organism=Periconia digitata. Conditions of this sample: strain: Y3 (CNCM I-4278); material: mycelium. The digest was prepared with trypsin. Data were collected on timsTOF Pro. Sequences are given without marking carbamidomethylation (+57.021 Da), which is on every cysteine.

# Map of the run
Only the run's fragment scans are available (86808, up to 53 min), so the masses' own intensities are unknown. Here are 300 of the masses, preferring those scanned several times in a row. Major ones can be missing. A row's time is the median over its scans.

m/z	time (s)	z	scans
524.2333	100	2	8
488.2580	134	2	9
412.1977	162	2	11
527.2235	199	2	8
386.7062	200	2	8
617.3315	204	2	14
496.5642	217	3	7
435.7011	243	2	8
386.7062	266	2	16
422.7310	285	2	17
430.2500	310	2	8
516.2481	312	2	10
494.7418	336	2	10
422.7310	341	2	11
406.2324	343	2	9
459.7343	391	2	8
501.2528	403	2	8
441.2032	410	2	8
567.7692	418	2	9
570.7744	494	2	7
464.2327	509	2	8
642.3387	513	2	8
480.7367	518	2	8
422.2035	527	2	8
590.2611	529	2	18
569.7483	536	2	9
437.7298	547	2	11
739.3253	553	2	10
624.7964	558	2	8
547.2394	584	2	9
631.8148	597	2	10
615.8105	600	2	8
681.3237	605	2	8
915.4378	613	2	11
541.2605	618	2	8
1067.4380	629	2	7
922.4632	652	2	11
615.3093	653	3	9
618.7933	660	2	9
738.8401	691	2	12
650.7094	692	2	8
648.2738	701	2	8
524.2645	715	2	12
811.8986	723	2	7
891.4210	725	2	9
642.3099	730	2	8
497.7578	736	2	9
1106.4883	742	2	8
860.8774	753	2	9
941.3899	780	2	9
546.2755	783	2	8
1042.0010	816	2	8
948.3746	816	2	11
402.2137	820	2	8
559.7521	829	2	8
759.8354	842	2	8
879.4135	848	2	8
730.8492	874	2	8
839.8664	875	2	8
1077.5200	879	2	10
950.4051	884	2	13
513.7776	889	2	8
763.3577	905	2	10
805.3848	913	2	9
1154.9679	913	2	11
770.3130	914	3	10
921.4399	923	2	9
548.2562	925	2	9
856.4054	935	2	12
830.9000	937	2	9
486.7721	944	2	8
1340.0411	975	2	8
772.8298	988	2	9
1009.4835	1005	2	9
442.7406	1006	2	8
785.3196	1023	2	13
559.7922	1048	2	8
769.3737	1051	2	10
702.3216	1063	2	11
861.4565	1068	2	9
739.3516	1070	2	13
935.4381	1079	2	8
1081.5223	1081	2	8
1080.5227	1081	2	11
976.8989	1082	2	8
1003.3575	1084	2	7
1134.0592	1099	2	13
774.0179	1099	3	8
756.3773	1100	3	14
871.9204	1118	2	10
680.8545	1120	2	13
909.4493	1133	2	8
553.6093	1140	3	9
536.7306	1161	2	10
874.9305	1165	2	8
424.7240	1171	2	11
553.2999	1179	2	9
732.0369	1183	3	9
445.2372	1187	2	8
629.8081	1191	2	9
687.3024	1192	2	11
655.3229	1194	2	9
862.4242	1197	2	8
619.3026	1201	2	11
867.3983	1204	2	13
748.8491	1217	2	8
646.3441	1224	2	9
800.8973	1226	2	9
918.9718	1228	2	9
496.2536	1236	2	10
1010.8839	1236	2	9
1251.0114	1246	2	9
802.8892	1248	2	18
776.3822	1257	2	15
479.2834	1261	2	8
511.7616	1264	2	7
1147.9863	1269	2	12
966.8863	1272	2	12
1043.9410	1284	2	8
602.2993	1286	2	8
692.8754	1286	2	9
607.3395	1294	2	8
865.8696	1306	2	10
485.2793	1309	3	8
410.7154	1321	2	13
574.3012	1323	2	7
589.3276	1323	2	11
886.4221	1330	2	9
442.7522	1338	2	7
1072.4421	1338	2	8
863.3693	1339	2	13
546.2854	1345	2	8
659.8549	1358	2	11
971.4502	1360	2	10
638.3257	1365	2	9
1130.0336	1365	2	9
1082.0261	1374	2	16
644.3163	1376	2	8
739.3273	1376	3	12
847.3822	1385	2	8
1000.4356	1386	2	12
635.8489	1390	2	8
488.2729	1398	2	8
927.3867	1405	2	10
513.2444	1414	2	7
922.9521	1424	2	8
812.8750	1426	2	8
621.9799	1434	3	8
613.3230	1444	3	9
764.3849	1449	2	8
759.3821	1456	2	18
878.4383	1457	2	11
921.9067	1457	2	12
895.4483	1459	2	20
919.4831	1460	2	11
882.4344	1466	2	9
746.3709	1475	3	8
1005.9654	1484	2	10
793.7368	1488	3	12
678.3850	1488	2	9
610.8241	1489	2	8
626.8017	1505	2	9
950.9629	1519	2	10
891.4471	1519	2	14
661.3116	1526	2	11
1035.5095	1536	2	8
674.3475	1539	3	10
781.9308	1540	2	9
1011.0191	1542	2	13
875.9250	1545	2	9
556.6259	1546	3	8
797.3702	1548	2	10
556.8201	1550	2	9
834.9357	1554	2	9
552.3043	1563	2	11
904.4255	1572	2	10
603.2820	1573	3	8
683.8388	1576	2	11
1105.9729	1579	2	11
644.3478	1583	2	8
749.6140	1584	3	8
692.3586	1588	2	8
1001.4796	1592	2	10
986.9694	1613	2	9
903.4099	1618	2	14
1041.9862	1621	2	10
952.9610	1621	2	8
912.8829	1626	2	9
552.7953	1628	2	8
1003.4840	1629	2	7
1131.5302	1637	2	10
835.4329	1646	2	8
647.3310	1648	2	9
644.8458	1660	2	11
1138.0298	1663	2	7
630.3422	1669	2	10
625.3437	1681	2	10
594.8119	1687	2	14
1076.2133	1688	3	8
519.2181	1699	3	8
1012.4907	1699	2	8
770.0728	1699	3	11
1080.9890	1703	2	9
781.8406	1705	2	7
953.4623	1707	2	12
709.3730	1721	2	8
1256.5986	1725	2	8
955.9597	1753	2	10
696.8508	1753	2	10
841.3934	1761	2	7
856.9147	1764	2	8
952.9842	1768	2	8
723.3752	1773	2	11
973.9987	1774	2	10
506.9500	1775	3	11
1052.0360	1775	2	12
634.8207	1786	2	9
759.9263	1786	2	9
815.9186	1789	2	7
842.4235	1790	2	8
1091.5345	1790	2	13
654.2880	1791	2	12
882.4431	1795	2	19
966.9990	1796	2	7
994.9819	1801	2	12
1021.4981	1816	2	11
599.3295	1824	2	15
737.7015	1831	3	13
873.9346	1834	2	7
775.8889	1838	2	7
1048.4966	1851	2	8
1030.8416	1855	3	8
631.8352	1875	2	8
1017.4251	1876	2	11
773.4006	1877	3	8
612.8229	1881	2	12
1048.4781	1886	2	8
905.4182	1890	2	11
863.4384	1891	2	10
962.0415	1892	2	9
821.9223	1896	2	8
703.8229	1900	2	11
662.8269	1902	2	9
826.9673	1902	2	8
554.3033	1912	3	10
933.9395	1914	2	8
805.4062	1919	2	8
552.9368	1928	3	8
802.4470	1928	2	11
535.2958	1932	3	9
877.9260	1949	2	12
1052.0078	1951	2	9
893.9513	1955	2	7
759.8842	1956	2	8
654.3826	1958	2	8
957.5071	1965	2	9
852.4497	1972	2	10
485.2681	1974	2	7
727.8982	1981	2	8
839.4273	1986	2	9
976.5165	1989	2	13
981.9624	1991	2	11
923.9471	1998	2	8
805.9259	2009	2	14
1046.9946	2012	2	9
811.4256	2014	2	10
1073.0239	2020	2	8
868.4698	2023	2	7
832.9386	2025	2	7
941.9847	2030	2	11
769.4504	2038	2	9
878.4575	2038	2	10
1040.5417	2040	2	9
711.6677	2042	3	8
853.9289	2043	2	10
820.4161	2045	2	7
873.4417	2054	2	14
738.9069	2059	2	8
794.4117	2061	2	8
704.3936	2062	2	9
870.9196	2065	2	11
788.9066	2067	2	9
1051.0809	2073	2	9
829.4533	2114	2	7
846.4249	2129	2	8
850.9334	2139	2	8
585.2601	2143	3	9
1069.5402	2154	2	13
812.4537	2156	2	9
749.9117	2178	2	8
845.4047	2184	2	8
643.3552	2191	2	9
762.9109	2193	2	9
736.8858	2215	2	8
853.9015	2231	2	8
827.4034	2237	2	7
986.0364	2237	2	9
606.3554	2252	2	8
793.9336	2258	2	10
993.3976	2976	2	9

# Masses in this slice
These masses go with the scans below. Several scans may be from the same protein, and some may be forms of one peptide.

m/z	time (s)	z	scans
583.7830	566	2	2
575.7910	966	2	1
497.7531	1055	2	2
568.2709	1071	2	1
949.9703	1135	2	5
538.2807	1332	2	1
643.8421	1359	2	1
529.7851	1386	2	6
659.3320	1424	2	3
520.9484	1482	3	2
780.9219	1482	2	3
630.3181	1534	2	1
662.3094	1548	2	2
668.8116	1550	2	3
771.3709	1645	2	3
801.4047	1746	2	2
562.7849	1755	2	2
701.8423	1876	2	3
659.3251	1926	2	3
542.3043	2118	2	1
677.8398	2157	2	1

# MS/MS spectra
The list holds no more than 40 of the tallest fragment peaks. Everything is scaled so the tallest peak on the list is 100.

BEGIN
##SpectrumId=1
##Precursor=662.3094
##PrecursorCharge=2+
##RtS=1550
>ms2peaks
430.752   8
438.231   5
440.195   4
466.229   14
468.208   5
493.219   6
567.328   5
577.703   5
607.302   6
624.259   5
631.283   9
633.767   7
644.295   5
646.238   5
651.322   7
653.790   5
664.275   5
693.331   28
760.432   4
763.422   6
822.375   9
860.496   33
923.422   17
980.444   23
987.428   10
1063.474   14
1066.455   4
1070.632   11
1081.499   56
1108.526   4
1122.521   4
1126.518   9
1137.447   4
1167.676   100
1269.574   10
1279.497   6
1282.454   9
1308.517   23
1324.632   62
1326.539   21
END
ID: ELTGTESICWK
Conf.: 0.99
Protein: T-complex protein 1 subunit delta (PDIGIT_LOCUS4559, A0A9W4U8Y1)
Annotation:
- y3, 493.219
- y5, 693.331
- y6, 822.375
- y7, 923.422
- y8, 980.444
- y9, 1081.499
- b6, 631.283
- y9-H2O, 1063.474

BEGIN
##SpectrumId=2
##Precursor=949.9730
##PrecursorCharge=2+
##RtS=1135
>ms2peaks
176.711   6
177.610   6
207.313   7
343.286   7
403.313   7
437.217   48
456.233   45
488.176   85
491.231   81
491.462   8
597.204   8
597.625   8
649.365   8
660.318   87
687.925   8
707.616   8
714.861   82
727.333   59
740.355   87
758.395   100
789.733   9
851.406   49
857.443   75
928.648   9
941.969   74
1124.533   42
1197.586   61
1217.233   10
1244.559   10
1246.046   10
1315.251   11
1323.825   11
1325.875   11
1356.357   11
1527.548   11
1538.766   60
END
ID: no peptide assigned

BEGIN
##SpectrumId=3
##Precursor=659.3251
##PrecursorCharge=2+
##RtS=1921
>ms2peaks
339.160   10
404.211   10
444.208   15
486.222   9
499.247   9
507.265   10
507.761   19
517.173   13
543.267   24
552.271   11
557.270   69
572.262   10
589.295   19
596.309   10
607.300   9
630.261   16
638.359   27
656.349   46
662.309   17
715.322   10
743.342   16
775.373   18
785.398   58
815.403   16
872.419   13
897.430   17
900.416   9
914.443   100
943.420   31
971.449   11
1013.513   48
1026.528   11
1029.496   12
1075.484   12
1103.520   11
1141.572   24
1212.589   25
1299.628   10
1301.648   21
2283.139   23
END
ID: LGSADLVEEVQAS
Conf.: 0.98
Protein: T-complex protein 1 subunit delta (PDIGIT_LOCUS4559, A0A9W4U8Y1)
Annotation:
- y4, 404.211
- y6, 662.309
- b5, 444.208
- b7, 656.349
- b8, 785.398
- b9, 914.443
- b10, 1013.513
- b11, 1141.572
- b12, 1212.589
- y9-H2O, 971.449
- b7-H2O, 638.359

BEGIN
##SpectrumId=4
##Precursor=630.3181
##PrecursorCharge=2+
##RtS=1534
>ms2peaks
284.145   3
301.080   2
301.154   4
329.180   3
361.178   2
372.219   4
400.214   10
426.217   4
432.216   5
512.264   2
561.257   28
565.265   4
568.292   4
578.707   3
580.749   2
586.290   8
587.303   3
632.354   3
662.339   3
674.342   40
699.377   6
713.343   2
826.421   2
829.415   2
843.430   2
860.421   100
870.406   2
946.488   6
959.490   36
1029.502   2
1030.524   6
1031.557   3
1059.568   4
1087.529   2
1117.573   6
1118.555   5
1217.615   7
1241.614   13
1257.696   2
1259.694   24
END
ID: AASAVWLEAEGR
Conf.: 0.99
Protein: TMEM1 family protein-like protein (PDIGIT_LOCUS7032, A0A9W4XMK1)
Annotation:
- y3, 361.178
- y4, 432.216
- y5, 561.257
- y6, 674.342
- y7, 860.421
- y8, 959.490
- y9, 1030.524
- y10, 1117.573
- b4, 301.154
- b5, 400.214
- b6, 586.290
- b7, 699.377
- b6-H2O, 568.292
- a5, 372.219
- int. ASAV, 329.180

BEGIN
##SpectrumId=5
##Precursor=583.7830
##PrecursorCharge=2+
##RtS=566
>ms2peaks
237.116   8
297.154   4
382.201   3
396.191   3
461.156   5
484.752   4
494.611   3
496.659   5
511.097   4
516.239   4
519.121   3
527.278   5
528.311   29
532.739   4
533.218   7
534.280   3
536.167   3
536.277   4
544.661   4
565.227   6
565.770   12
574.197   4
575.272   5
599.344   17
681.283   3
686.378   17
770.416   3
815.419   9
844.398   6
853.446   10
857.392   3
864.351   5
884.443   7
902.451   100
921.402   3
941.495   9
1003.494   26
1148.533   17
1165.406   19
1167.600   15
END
ID: YTSESAPQGVK
Conf.: 0.99
Protein: Arp2/3 complex 34 kDa subunit (PDIGIT_LOCUS4640, A0A9W4XNI5)
Annotation:
- y5, 528.311
- y6, 599.344
- y7, 686.378
- y8, 815.419
- y9, 902.451
- y10, 1003.494
- y9-H2O, 884.443
- parent-NH3^2, 575.272
- int. APQ, 297.154

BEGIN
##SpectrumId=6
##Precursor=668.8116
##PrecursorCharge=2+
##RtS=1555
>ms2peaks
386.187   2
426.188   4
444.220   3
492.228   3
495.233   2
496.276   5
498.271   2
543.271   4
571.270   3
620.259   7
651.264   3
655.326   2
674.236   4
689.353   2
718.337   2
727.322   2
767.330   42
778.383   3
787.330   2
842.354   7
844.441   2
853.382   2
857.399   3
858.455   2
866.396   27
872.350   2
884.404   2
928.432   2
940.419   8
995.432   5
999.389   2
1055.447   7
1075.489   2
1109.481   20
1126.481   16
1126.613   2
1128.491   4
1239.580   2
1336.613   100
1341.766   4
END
ID: PIADVDSFTEDK
Conf.: 0.99
Protein: T-complex protein 1 subunit delta (PDIGIT_LOCUS4559, A0A9W4U8Y1)
Annotation:
- y4, 492.228
- y8, 940.419
- y9, 1055.447
- y10, 1126.481
- y11, 1239.580
- b5, 496.276
- b10, 1075.489
- b9-H2O, 928.432
- parent, 1336.613

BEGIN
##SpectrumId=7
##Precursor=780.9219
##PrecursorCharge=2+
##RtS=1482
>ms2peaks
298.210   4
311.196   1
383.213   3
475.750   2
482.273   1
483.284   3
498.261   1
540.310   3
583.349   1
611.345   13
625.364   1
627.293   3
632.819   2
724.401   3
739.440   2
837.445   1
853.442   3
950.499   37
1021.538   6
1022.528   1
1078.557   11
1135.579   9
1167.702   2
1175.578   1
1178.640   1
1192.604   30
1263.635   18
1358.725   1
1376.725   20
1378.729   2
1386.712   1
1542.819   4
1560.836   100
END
ID: ALLAGGGAPEIEVAHR
Conf.: 0.99
Protein: T-complex protein 1 subunit delta (PDIGIT_LOCUS4559, A0A9W4U8Y1)
Annotation:
- y3, 383.213
- y4, 482.273
- y6, 724.401
- y7, 853.442
- y8, 950.499
- y8^2, 475.750
- y9, 1021.538
- y10, 1078.557
- y11, 1135.579
- y12, 1192.604
- y13, 1263.635
- y14, 1376.725
- b3, 298.210
- b6, 483.284
- b7, 540.310
- b8, 611.345
- b10, 837.445
- b13, 1178.640
- b15, 1386.712
- y12-NH3, 1175.578
- y14-H2O, 1358.725
- a8, 583.349
- parent, 1560.836

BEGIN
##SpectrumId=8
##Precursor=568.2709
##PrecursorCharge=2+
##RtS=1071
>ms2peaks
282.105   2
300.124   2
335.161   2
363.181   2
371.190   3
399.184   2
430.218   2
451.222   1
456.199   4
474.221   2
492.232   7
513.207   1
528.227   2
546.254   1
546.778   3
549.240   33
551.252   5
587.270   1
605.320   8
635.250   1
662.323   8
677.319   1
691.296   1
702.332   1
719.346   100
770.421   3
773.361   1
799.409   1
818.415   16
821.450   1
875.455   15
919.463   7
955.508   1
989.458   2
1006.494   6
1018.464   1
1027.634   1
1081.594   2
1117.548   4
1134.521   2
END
ID: ESTVGIGEMGR
Conf.: 0.99
Protein: TMEM1 family protein-like protein (PDIGIT_LOCUS7032, A0A9W4XMK1)
Annotation:
- y3, 363.181
- y4, 492.232
- y5, 549.240
- y6, 662.323
- y7, 719.346
- y8, 818.415
- y9, 919.463
- y10, 1006.494
- b5, 474.221
- b8, 773.361
- y7-NH3, 702.332
- y10-NH3, 989.458
- b3-H2O, 300.124
- b4-H2O, 399.184

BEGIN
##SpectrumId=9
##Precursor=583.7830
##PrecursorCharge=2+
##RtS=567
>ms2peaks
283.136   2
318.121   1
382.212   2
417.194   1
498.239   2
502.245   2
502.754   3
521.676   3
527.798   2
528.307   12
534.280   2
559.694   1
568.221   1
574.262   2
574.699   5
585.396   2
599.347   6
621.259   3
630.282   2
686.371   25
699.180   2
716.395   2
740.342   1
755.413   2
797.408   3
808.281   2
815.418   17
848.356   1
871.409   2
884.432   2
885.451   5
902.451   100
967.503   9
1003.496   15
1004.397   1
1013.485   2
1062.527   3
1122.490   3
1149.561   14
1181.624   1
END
Same precursor as scan 5 and at about the same time. The peaks in common include scan 5's y5, y6, y7, y8, y9 and y10.
ID: YTSESAPQGVK
Conf.: 0.99
Protein: Arp2/3 complex 34 kDa subunit (PDIGIT_LOCUS4640, A0A9W4XNI5)
Annotation:
- y5, 528.307
- y6, 599.347
- y7, 686.371
- y8, 815.418
- y9, 902.451
- y10, 1003.496
- y10^2, 502.245
- b5, 568.221
- y8-H2O, 797.408
- y9-H2O, 884.432
- int. PQG, 283.136

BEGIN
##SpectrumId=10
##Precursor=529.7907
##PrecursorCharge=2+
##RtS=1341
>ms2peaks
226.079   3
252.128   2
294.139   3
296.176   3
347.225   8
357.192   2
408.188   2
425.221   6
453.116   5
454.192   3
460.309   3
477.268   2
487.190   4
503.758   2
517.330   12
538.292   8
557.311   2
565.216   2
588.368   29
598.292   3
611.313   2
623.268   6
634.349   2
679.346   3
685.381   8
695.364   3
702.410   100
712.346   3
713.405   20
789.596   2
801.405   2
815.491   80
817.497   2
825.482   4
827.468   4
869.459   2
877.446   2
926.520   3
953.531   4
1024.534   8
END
ID: DQINAGISIK
Conf.: 0.99
Protein: T-complex protein 1 subunit delta (PDIGIT_LOCUS4559, A0A9W4U8Y1)
Annotation:
- y3, 347.225
- y4, 460.309
- y5, 517.330
- y6, 588.368
- y7, 702.410
- y8, 815.491
- y7-NH3, 685.381
- y9-NH3, 926.520
- b2-H2O, 226.079
- b4-NH3, 454.192

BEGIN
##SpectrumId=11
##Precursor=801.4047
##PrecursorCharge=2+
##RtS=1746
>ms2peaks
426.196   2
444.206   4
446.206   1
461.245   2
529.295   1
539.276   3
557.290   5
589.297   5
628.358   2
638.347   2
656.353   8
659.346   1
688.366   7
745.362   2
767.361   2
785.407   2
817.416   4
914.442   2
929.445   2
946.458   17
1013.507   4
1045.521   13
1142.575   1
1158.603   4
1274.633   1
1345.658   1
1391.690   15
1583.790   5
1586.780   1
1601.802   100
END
Relative to scan 3, this peptide measures about 284.16 Da heavier. Shared peaks include scan 3's b5, b7, b8, b9 and b10. Shifted by that mass: scan 3's y4 to 688.366 (y7 here), y6 to 946.458 (y9 here).
ID: LGSADLVEEVQASGAR
Conf.: 0.90
Protein: T-complex protein 1 subunit delta (PDIGIT_LOCUS4559, A0A9W4U8Y1)
Annotation:
- y5, 461.245
- y6, 589.297
- y7, 688.366
- y8, 817.416
- y9, 946.458
- y10, 1045.521
- y11, 1158.603
- b5, 444.206
- b6, 557.290
- b7, 656.353
- b8, 785.407
- b9, 914.442
- b10, 1013.507
- b5-H2O, 426.196
- b6-H2O, 539.276
- b7-H2O, 638.347
- a6, 529.295
- a7, 628.358
- parent, 1601.802

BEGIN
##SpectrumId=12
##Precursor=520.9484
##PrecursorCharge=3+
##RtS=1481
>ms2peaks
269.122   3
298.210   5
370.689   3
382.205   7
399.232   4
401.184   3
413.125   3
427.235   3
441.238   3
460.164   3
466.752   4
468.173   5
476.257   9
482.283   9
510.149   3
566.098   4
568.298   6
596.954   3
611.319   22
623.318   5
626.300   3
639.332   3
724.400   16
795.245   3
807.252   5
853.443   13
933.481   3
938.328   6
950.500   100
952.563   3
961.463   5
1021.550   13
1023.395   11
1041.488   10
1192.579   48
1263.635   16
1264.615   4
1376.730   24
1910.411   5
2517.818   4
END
The same neutral mass as scan 7, at another charge and at about the same time. The peaks in common include scan 7's y4, y6, y7, y8, y9, y12, y13 and y14.
ID: ALLAGGGAPEIEVAHR
Conf.: 0.99
Protein: T-complex protein 1 subunit delta (PDIGIT_LOCUS4559, A0A9W4U8Y1)
Annotation:
- y4, 482.283
- y5, 611.319
- y6, 724.400
- y7, 853.443
- y7^2, 427.235
- y8, 950.500
- y9, 1021.550
- y11^2, 568.298
- y12, 1192.579
- y13, 1263.635
- y14, 1376.730
- b3, 298.210
- y8-NH3, 933.481
- y8-H2O^2, 466.752
- y13-H2O^2, 623.318
- int. PEIEVA, 639.332

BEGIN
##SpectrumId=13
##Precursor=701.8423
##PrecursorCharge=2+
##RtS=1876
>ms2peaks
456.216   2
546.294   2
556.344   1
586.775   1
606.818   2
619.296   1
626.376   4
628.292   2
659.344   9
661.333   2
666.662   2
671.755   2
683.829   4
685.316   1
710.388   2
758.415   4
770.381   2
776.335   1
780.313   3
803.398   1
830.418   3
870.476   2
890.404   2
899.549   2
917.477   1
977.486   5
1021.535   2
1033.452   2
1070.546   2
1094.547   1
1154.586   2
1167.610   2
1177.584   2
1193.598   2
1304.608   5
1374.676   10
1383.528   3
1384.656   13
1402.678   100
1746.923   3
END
ID: not identified

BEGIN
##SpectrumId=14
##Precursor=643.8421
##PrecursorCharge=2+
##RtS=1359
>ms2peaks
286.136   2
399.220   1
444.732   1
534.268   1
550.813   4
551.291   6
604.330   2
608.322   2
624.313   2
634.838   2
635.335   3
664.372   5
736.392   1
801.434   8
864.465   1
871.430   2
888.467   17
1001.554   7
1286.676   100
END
ID: ADVISHIQTFR
Conf.: 0.99
Protein: Arp2/3 complex 34 kDa subunit (PDIGIT_LOCUS4640, A0A9W4XNI5)
Annotation:
- y4, 551.291
- y5, 664.372
- y6, 801.434
- y7, 888.467
- y7^2, 444.732
- y8, 1001.554
- y9^2, 550.813
- y10^2, 608.322
- b3, 286.136
- b4, 399.220
- b7, 736.392
- b8, 864.465
- y4-NH3, 534.268
- y7-NH3, 871.430
- parent-H2O^2, 634.838
- parent-NH3^2, 635.335
- parent, 1286.676

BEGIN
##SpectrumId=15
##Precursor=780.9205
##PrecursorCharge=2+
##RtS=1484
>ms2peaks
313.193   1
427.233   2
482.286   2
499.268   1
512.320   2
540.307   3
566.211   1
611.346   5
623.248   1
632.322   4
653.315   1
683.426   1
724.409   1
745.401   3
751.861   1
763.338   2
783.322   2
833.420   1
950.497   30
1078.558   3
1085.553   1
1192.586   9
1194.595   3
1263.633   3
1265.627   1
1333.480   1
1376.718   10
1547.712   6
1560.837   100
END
The same precursor as scan 7 and at about the same time. Shared peaks include scan 7's b7, b8, y6, y8, y10, y12, y13 and y14.
ID: ALLAGGGAPEIEVAHR
Conf.: 0.99
Protein: T-complex protein 1 subunit delta (PDIGIT_LOCUS4559, A0A9W4U8Y1)
Annotation:
- y4, 482.286
- y6, 724.409
- y8, 950.497
- y10, 1078.558
- y12, 1192.586
- y13, 1263.633
- y13^2, 632.322
- y14, 1376.718
- y15^2, 745.401
- b7, 540.307
- b8, 611.346
- parent, 1560.837

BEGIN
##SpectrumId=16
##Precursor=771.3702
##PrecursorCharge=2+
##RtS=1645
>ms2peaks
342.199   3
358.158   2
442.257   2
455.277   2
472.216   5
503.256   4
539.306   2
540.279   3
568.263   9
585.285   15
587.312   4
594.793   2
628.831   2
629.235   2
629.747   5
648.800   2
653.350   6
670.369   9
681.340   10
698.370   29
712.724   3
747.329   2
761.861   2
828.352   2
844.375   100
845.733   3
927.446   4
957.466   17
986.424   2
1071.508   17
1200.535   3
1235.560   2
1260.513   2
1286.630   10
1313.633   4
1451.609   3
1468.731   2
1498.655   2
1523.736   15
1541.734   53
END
ID: IDLENLPEDQEAR
Conf.: 0.99
Protein: Arp2/3 complex 34 kDa subunit (PDIGIT_LOCUS4640, A0A9W4XNI5)
Annotation:
- y4, 503.256
- y6, 747.329
- y7, 844.375
- y8, 957.466
- y9, 1071.508
- y10, 1200.535
- y11, 1313.633
- b3, 342.199
- b5, 585.285
- b6, 698.370
- y11-NH3^2, 648.800
- b5-NH3, 568.263
- b6-NH3, 681.340
- parent, 1541.734
- int. DLE, 358.158

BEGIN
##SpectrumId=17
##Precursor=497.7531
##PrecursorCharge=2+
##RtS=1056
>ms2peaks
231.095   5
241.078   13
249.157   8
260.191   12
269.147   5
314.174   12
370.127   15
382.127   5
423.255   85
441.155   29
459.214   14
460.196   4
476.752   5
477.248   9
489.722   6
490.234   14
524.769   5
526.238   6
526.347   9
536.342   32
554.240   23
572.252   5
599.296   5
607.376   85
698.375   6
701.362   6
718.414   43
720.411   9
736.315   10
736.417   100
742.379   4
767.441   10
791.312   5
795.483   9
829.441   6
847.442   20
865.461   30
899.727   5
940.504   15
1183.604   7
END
ID: EEEAIYIK
Conf.: 0.99
Protein: Arp2/3 complex 34 kDa subunit (PDIGIT_LOCUS4640, A0A9W4XNI5)
Annotation:
- y2, 260.191
- y3, 423.255
- y4, 536.342
- y5, 607.376
- y6, 736.417
- y7, 865.461
- b5, 572.252
- y6-H2O, 718.414
- y7-H2O, 847.442
- b2-H2O, 241.078
- b4-H2O, 441.155
- b5-H2O, 554.240
- a2, 231.095

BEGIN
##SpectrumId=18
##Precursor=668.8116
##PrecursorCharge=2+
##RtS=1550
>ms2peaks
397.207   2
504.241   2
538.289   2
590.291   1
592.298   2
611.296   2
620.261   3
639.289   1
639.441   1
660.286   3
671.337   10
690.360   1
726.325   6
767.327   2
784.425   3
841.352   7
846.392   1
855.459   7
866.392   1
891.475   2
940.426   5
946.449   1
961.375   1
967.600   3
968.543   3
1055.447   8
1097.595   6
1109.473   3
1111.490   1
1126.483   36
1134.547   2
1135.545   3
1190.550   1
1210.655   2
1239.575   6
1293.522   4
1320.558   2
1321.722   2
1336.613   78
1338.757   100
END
Same precursor as scan 6 and at about the same time. The peaks in common include scan 6's y8, y9, y10 and y11.
ID: PIADVDSFTEDK
Conf.: 0.99
Protein: T-complex protein 1 subunit delta (PDIGIT_LOCUS4559, A0A9W4U8Y1)
Annotation:
- y5, 639.289
- y6, 726.325
- y7, 841.352
- y8, 940.426
- y9, 1055.447
- y10, 1126.483
- y11, 1239.575
- b4, 397.207
- b6, 611.296
- b9, 946.449
- y10-NH3, 1109.473
- parent, 1336.613

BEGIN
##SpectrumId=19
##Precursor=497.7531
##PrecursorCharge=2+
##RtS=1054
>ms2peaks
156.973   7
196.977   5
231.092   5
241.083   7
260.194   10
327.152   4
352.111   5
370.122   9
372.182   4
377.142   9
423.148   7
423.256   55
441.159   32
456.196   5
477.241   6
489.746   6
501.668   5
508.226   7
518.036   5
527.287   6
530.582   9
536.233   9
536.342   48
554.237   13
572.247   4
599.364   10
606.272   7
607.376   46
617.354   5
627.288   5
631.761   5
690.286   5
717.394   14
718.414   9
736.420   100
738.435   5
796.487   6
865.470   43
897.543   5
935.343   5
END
The same precursor as scan 17 and at about the same time. Shared peaks include that scan's b5, y2, y3, y4, y5, y6 and y7.
ID: EEEAIYIK
Conf.: 0.99
Protein: Arp2/3 complex 34 kDa subunit (PDIGIT_LOCUS4640, A0A9W4XNI5)
Annotation:
- y2, 260.194
- y3, 423.256
- y4, 536.342
- y5, 607.376
- y6, 736.420
- y7, 865.470
- b5, 572.247
- y6-H2O, 718.414
- b2-H2O, 241.083
- b3-H2O, 370.122
- b4-H2O, 441.159
- b5-H2O, 554.237
- a2, 231.092

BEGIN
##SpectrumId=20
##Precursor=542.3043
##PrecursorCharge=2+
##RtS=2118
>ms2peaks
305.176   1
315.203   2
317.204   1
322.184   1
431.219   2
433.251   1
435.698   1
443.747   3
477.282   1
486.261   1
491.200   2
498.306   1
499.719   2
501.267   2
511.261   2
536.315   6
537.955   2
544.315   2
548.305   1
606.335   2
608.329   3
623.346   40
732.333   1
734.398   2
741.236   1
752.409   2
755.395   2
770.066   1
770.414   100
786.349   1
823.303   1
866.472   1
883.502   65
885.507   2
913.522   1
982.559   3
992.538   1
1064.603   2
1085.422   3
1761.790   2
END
ID: TVIFSTIFR
Conf.: 0.99
Protein: Arp2/3 complex 34 kDa subunit (PDIGIT_LOCUS4640, A0A9W4XNI5)
Annotation:
- y2, 322.184
- y4, 536.315
- y5, 623.346
- y6, 770.414
- y7, 883.502
- y8, 982.559
- b5, 548.305
- y6-H2O, 752.409
- y7-NH3, 866.472
- y7-H2O^2, 433.251

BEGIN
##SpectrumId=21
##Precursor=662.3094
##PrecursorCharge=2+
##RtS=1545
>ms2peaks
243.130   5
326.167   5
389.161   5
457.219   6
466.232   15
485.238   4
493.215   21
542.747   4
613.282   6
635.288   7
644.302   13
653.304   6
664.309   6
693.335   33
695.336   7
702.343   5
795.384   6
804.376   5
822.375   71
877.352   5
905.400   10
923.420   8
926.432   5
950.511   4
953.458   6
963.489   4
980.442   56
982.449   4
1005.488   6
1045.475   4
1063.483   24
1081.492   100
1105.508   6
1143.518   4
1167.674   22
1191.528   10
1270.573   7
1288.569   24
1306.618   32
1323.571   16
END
Same precursor as scan 1 and at about the same time. Recurring here: that scan's y3, y5, y6, y7, y8 and y9.
ID: ELTGTESICWK
Conf.: 0.99
Protein: T-complex protein 1 subunit delta (PDIGIT_LOCUS4559, A0A9W4U8Y1)
Annotation:
- y3, 493.215
- y5, 693.335
- y6, 822.375
- y7, 923.420
- y8, 980.442
- y9, 1081.492
- b2, 243.130
- y6-H2O, 804.376
- y7-H2O, 905.400
- y9-H2O, 1063.483
- b3-H2O, 326.167
- b6-H2O, 613.282
- parent-H2O^2, 653.304
- int. TGTE, 389.161

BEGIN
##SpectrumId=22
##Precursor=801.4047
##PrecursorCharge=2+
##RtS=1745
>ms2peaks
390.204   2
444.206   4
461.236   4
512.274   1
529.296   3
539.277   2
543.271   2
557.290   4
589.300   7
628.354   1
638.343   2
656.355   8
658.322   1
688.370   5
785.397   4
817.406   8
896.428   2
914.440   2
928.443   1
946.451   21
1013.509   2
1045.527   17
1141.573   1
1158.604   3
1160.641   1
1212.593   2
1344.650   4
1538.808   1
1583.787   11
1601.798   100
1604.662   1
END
Same precursor as scan 11 and at about the same time. The peaks in common include that scan's b10, y5, y6, y7, y8, y9, y10 and y11.
ID: LGSADLVEEVQASGAR
Conf.: 0.99
Protein: T-complex protein 1 subunit delta (PDIGIT_LOCUS4559, A0A9W4U8Y1)
Annotation:
- y4, 390.204
- y5, 461.236
- y6, 589.300
- y7, 688.370
- y8, 817.406
- y9, 946.451
- y10, 1045.527
- y11, 1158.604
- y13, 1344.650
- b5, 444.206
- b6, 557.290
- b7, 656.355
- b8, 785.397
- b9, 914.440
- b10, 1013.509
- b11, 1141.573
- b12, 1212.593
- y9-H2O, 928.443
- b6-H2O, 539.277
- b7-H2O, 638.343
- b9-H2O, 896.428
- a6, 529.296
- parent, 1601.798

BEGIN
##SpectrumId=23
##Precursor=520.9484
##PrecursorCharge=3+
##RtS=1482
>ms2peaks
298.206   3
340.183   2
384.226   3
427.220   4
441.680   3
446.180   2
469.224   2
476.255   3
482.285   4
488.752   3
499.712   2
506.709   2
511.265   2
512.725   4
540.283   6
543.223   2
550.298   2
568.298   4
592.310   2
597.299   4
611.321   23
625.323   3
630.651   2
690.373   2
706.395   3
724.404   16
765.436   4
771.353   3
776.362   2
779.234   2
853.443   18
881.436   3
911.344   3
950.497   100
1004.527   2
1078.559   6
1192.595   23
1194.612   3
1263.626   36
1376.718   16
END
The same precursor as scan 12 and at about the same time. The peaks in common include scan 12's y5, y6, y7, y8, y11^2, y12, y13 and y14.
ID: ALLAGGGAPEIEVAHR
Conf.: 0.99
Protein: T-complex protein 1 subunit delta (PDIGIT_LOCUS4559, A0A9W4U8Y1)
Annotation:
- y4, 482.285
- y5, 611.321
- y6, 724.404
- y7, 853.443
- y7^2, 427.220
- y8, 950.497
- y9^2, 511.265
- y10, 1078.559
- y11^2, 568.298
- y12, 1192.595
- y13, 1263.626
- y14, 1376.718
- b3, 298.206
- y6-H2O, 706.395
- int. PEI, 340.183
- int. PEIE, 469.224

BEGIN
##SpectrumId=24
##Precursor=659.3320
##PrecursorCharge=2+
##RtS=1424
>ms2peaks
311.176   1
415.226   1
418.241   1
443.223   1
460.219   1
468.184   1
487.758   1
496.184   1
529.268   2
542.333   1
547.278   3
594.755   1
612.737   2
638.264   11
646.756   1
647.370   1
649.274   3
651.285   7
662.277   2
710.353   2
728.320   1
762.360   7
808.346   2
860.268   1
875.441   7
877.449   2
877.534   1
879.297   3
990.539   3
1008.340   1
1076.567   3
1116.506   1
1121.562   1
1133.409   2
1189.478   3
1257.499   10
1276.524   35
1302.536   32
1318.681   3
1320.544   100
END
ID: GANSLILDETER
Conf.: 0.90
Protein: T-complex protein 1 subunit delta (PDIGIT_LOCUS4559, A0A9W4U8Y1)
Annotation:
- y5, 649.274
- y6, 762.360
- y7, 875.441
- b5, 443.223

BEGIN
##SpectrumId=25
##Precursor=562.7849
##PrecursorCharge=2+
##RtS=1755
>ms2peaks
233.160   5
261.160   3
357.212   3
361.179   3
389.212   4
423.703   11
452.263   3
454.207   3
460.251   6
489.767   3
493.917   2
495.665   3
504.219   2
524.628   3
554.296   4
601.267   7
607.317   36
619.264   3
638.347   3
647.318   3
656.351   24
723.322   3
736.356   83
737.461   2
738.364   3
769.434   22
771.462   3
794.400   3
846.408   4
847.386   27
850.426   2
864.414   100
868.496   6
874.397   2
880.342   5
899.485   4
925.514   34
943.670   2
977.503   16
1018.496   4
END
ID: FLQEFVDAR
Conf.: 0.99
Protein: Arp2/3 complex 34 kDa subunit (PDIGIT_LOCUS4640, A0A9W4XNI5)
Annotation:
- y3, 361.179
- y4, 460.251
- y5, 607.317
- y6, 736.356
- y7, 864.414
- y8, 977.503
- b2, 261.160
- b3, 389.212
- y7-H2O, 846.408
- y7-NH3, 847.386
- y7-H2O^2, 423.703
- b5-H2O, 647.318
- a2, 233.160

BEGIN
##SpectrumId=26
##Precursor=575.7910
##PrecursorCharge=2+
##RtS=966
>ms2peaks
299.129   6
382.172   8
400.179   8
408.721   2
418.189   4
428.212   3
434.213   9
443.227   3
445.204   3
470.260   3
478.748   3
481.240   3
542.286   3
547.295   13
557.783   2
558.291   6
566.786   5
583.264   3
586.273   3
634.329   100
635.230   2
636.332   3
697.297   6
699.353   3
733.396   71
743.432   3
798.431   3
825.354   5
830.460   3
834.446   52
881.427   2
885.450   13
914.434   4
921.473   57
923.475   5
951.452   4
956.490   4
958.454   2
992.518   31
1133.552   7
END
ID: SAASTVSIVCR
Conf.: 0.99
Protein: T-complex protein 1 subunit delta (PDIGIT_LOCUS4559, A0A9W4U8Y1)
Annotation:
- y3, 434.213
- y4, 547.295
- y5, 634.329
- y6, 733.396
- y7, 834.446
- y8, 921.473
- y9, 992.518
- b5, 418.189
- y7-H2O^2, 408.721
- b4-H2O, 299.129
- b5-H2O, 400.179
- b7-H2O, 586.273
- b8-H2O, 699.353
- b9-H2O, 798.431
- b10-H2O, 958.454
- parent-H2O^2, 566.786

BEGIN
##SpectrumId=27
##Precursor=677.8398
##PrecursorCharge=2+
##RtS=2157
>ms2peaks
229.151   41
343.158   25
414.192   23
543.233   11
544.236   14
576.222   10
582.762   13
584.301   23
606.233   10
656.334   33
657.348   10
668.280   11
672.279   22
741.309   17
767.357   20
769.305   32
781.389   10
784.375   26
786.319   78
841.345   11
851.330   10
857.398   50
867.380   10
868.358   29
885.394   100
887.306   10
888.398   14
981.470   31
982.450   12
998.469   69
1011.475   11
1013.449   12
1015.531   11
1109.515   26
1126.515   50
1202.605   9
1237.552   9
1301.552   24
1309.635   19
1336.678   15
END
ID: NDIAEENVLQPL
Conf.: 0.99
Protein: T-complex protein 1 subunit delta (PDIGIT_LOCUS4559, A0A9W4U8Y1)
Annotation:
- y2, 229.151
- b3, 343.158
- b4, 414.192
- b5, 543.233
- b6, 672.279
- b7, 786.319
- b8, 885.394
- b9, 998.469
- b10, 1126.515
- b7-NH3, 769.305
- b8-H2O, 867.380
- b8-NH3, 868.358
- b9-NH3, 981.470
- b10-NH3, 1109.515

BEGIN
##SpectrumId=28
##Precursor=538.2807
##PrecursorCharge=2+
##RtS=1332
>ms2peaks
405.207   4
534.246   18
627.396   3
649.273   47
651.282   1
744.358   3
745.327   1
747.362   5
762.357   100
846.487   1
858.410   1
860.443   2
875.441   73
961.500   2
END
Relative to scan 24, this peptide measures about 242.10 Da lighter. Shared peaks include that scan's y5, y6 and y7.
ID: SLILDETER
Conf.: 0.99
Protein: T-complex protein 1 subunit delta (PDIGIT_LOCUS4559, A0A9W4U8Y1)
Annotation:
- y3, 405.207
- y4, 534.246
- y5, 649.273
- y6, 762.357
- y7, 875.441
- y6-NH3, 745.327
- y7-NH3, 858.410

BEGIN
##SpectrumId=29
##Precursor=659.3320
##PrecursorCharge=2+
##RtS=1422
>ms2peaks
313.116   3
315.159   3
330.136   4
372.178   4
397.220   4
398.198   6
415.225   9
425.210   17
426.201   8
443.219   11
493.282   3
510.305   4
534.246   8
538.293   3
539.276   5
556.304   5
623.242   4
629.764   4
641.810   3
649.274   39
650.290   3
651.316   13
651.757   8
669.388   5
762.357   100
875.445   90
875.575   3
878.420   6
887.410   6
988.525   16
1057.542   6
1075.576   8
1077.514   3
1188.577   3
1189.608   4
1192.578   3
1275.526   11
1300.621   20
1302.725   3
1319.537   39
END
The same precursor as scan 24 and at about the same time. The peaks in common include scan 24's b5, y5, y6 and y7.
ID: GANSLILDETER
Conf.: 0.99
Protein: T-complex protein 1 subunit delta (PDIGIT_LOCUS4559, A0A9W4U8Y1)
Annotation:
- y4, 534.246
- y5, 649.274
- y6, 762.357
- y7, 875.445
- y8, 988.525
- y9, 1075.576
- y9^2, 538.293
- y10, 1189.608
- b4, 330.136
- b5, 443.219
- b6, 556.304
- b7, 669.388
- y9-H2O, 1057.542
- b4-NH3, 313.116
- b5-H2O, 425.210
- b5-NH3, 426.201
- b6-NH3, 539.276
- a5, 415.225

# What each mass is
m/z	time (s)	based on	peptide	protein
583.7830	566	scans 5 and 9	YTSESAPQGVK	Arp2/3 complex 34 kDa subunit (A0A9W4XNI5)
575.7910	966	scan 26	SAASTVSIVCR	T-complex protein 1 subunit delta (A0A9W4U8Y1)
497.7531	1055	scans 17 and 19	EEEAIYIK	Arp2/3 complex 34 kDa subunit (A0A9W4XNI5)
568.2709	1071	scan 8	ESTVGIGEMGR	TMEM1 family protein-like protein (A0A9W4XMK1)
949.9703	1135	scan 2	unassigned	-
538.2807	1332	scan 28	SLILDETER	T-complex protein 1 subunit delta (A0A9W4U8Y1)
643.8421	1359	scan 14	ADVISHIQTFR	Arp2/3 complex 34 kDa subunit (A0A9W4XNI5)
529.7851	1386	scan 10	DQINAGISIK	T-complex protein 1 subunit delta (A0A9W4U8Y1)
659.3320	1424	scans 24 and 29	GANSLILDETER	T-complex protein 1 subunit delta (A0A9W4U8Y1)
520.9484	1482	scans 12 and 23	ALLAGGGAPEIEVAHR	T-complex protein 1 subunit delta (A0A9W4U8Y1)
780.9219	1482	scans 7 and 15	ALLAGGGAPEIEVAHR	T-complex protein 1 subunit delta (A0A9W4U8Y1)
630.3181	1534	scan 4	AASAVWLEAEGR	TMEM1 family protein-like protein (A0A9W4XMK1)
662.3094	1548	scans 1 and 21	ELTGTESICWK	T-complex protein 1 subunit delta (A0A9W4U8Y1)
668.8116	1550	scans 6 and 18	PIADVDSFTEDK	T-complex protein 1 subunit delta (A0A9W4U8Y1)
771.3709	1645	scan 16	IDLENLPEDQEAR	Arp2/3 complex 34 kDa subunit (A0A9W4XNI5)
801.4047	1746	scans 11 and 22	LGSADLVEEVQASGAR	T-complex protein 1 subunit delta (A0A9W4U8Y1)
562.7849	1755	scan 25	FLQEFVDAR	Arp2/3 complex 34 kDa subunit (A0A9W4XNI5)
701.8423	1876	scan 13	unassigned	-
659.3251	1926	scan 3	LGSADLVEEVQAS	T-complex protein 1 subunit delta (A0A9W4U8Y1)
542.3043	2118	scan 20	TVIFSTIFR	Arp2/3 complex 34 kDa subunit (A0A9W4XNI5)
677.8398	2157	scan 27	NDIAEENVLQPL	T-complex protein 1 subunit delta (A0A9W4U8Y1)

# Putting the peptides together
- Scans 1, 3, 6, 7, 10, 11, 12, 15, 18, 21, 22, 23, 24, 26, 27, 28 and 29: 10 peptides of T-complex protein 1 subunit delta (PDIGIT_LOCUS4559, A0A9W4U8Y1). These scans cover residues 339-366, 375-397, 414-429, 436-446, 481-490 and 496-507 of its 534 residues.
- Scans 4 and 8: 2 peptides of TMEM1 family protein-like protein (PDIGIT_LOCUS7032, A0A9W4XMK1). These scans cover residues 1535-1557 of its 1557 residues.
- Scans 5, 9, 14, 16, 17, 19, 20 and 25: 6 peptides of Arp2/3 complex 34 kDa subunit (PDIGIT_LOCUS4640, A0A9W4XNI5). These scans cover residues 175-187, 223-233, 245-252, 259-267, 278-286 and 338-348 of its 401 residues.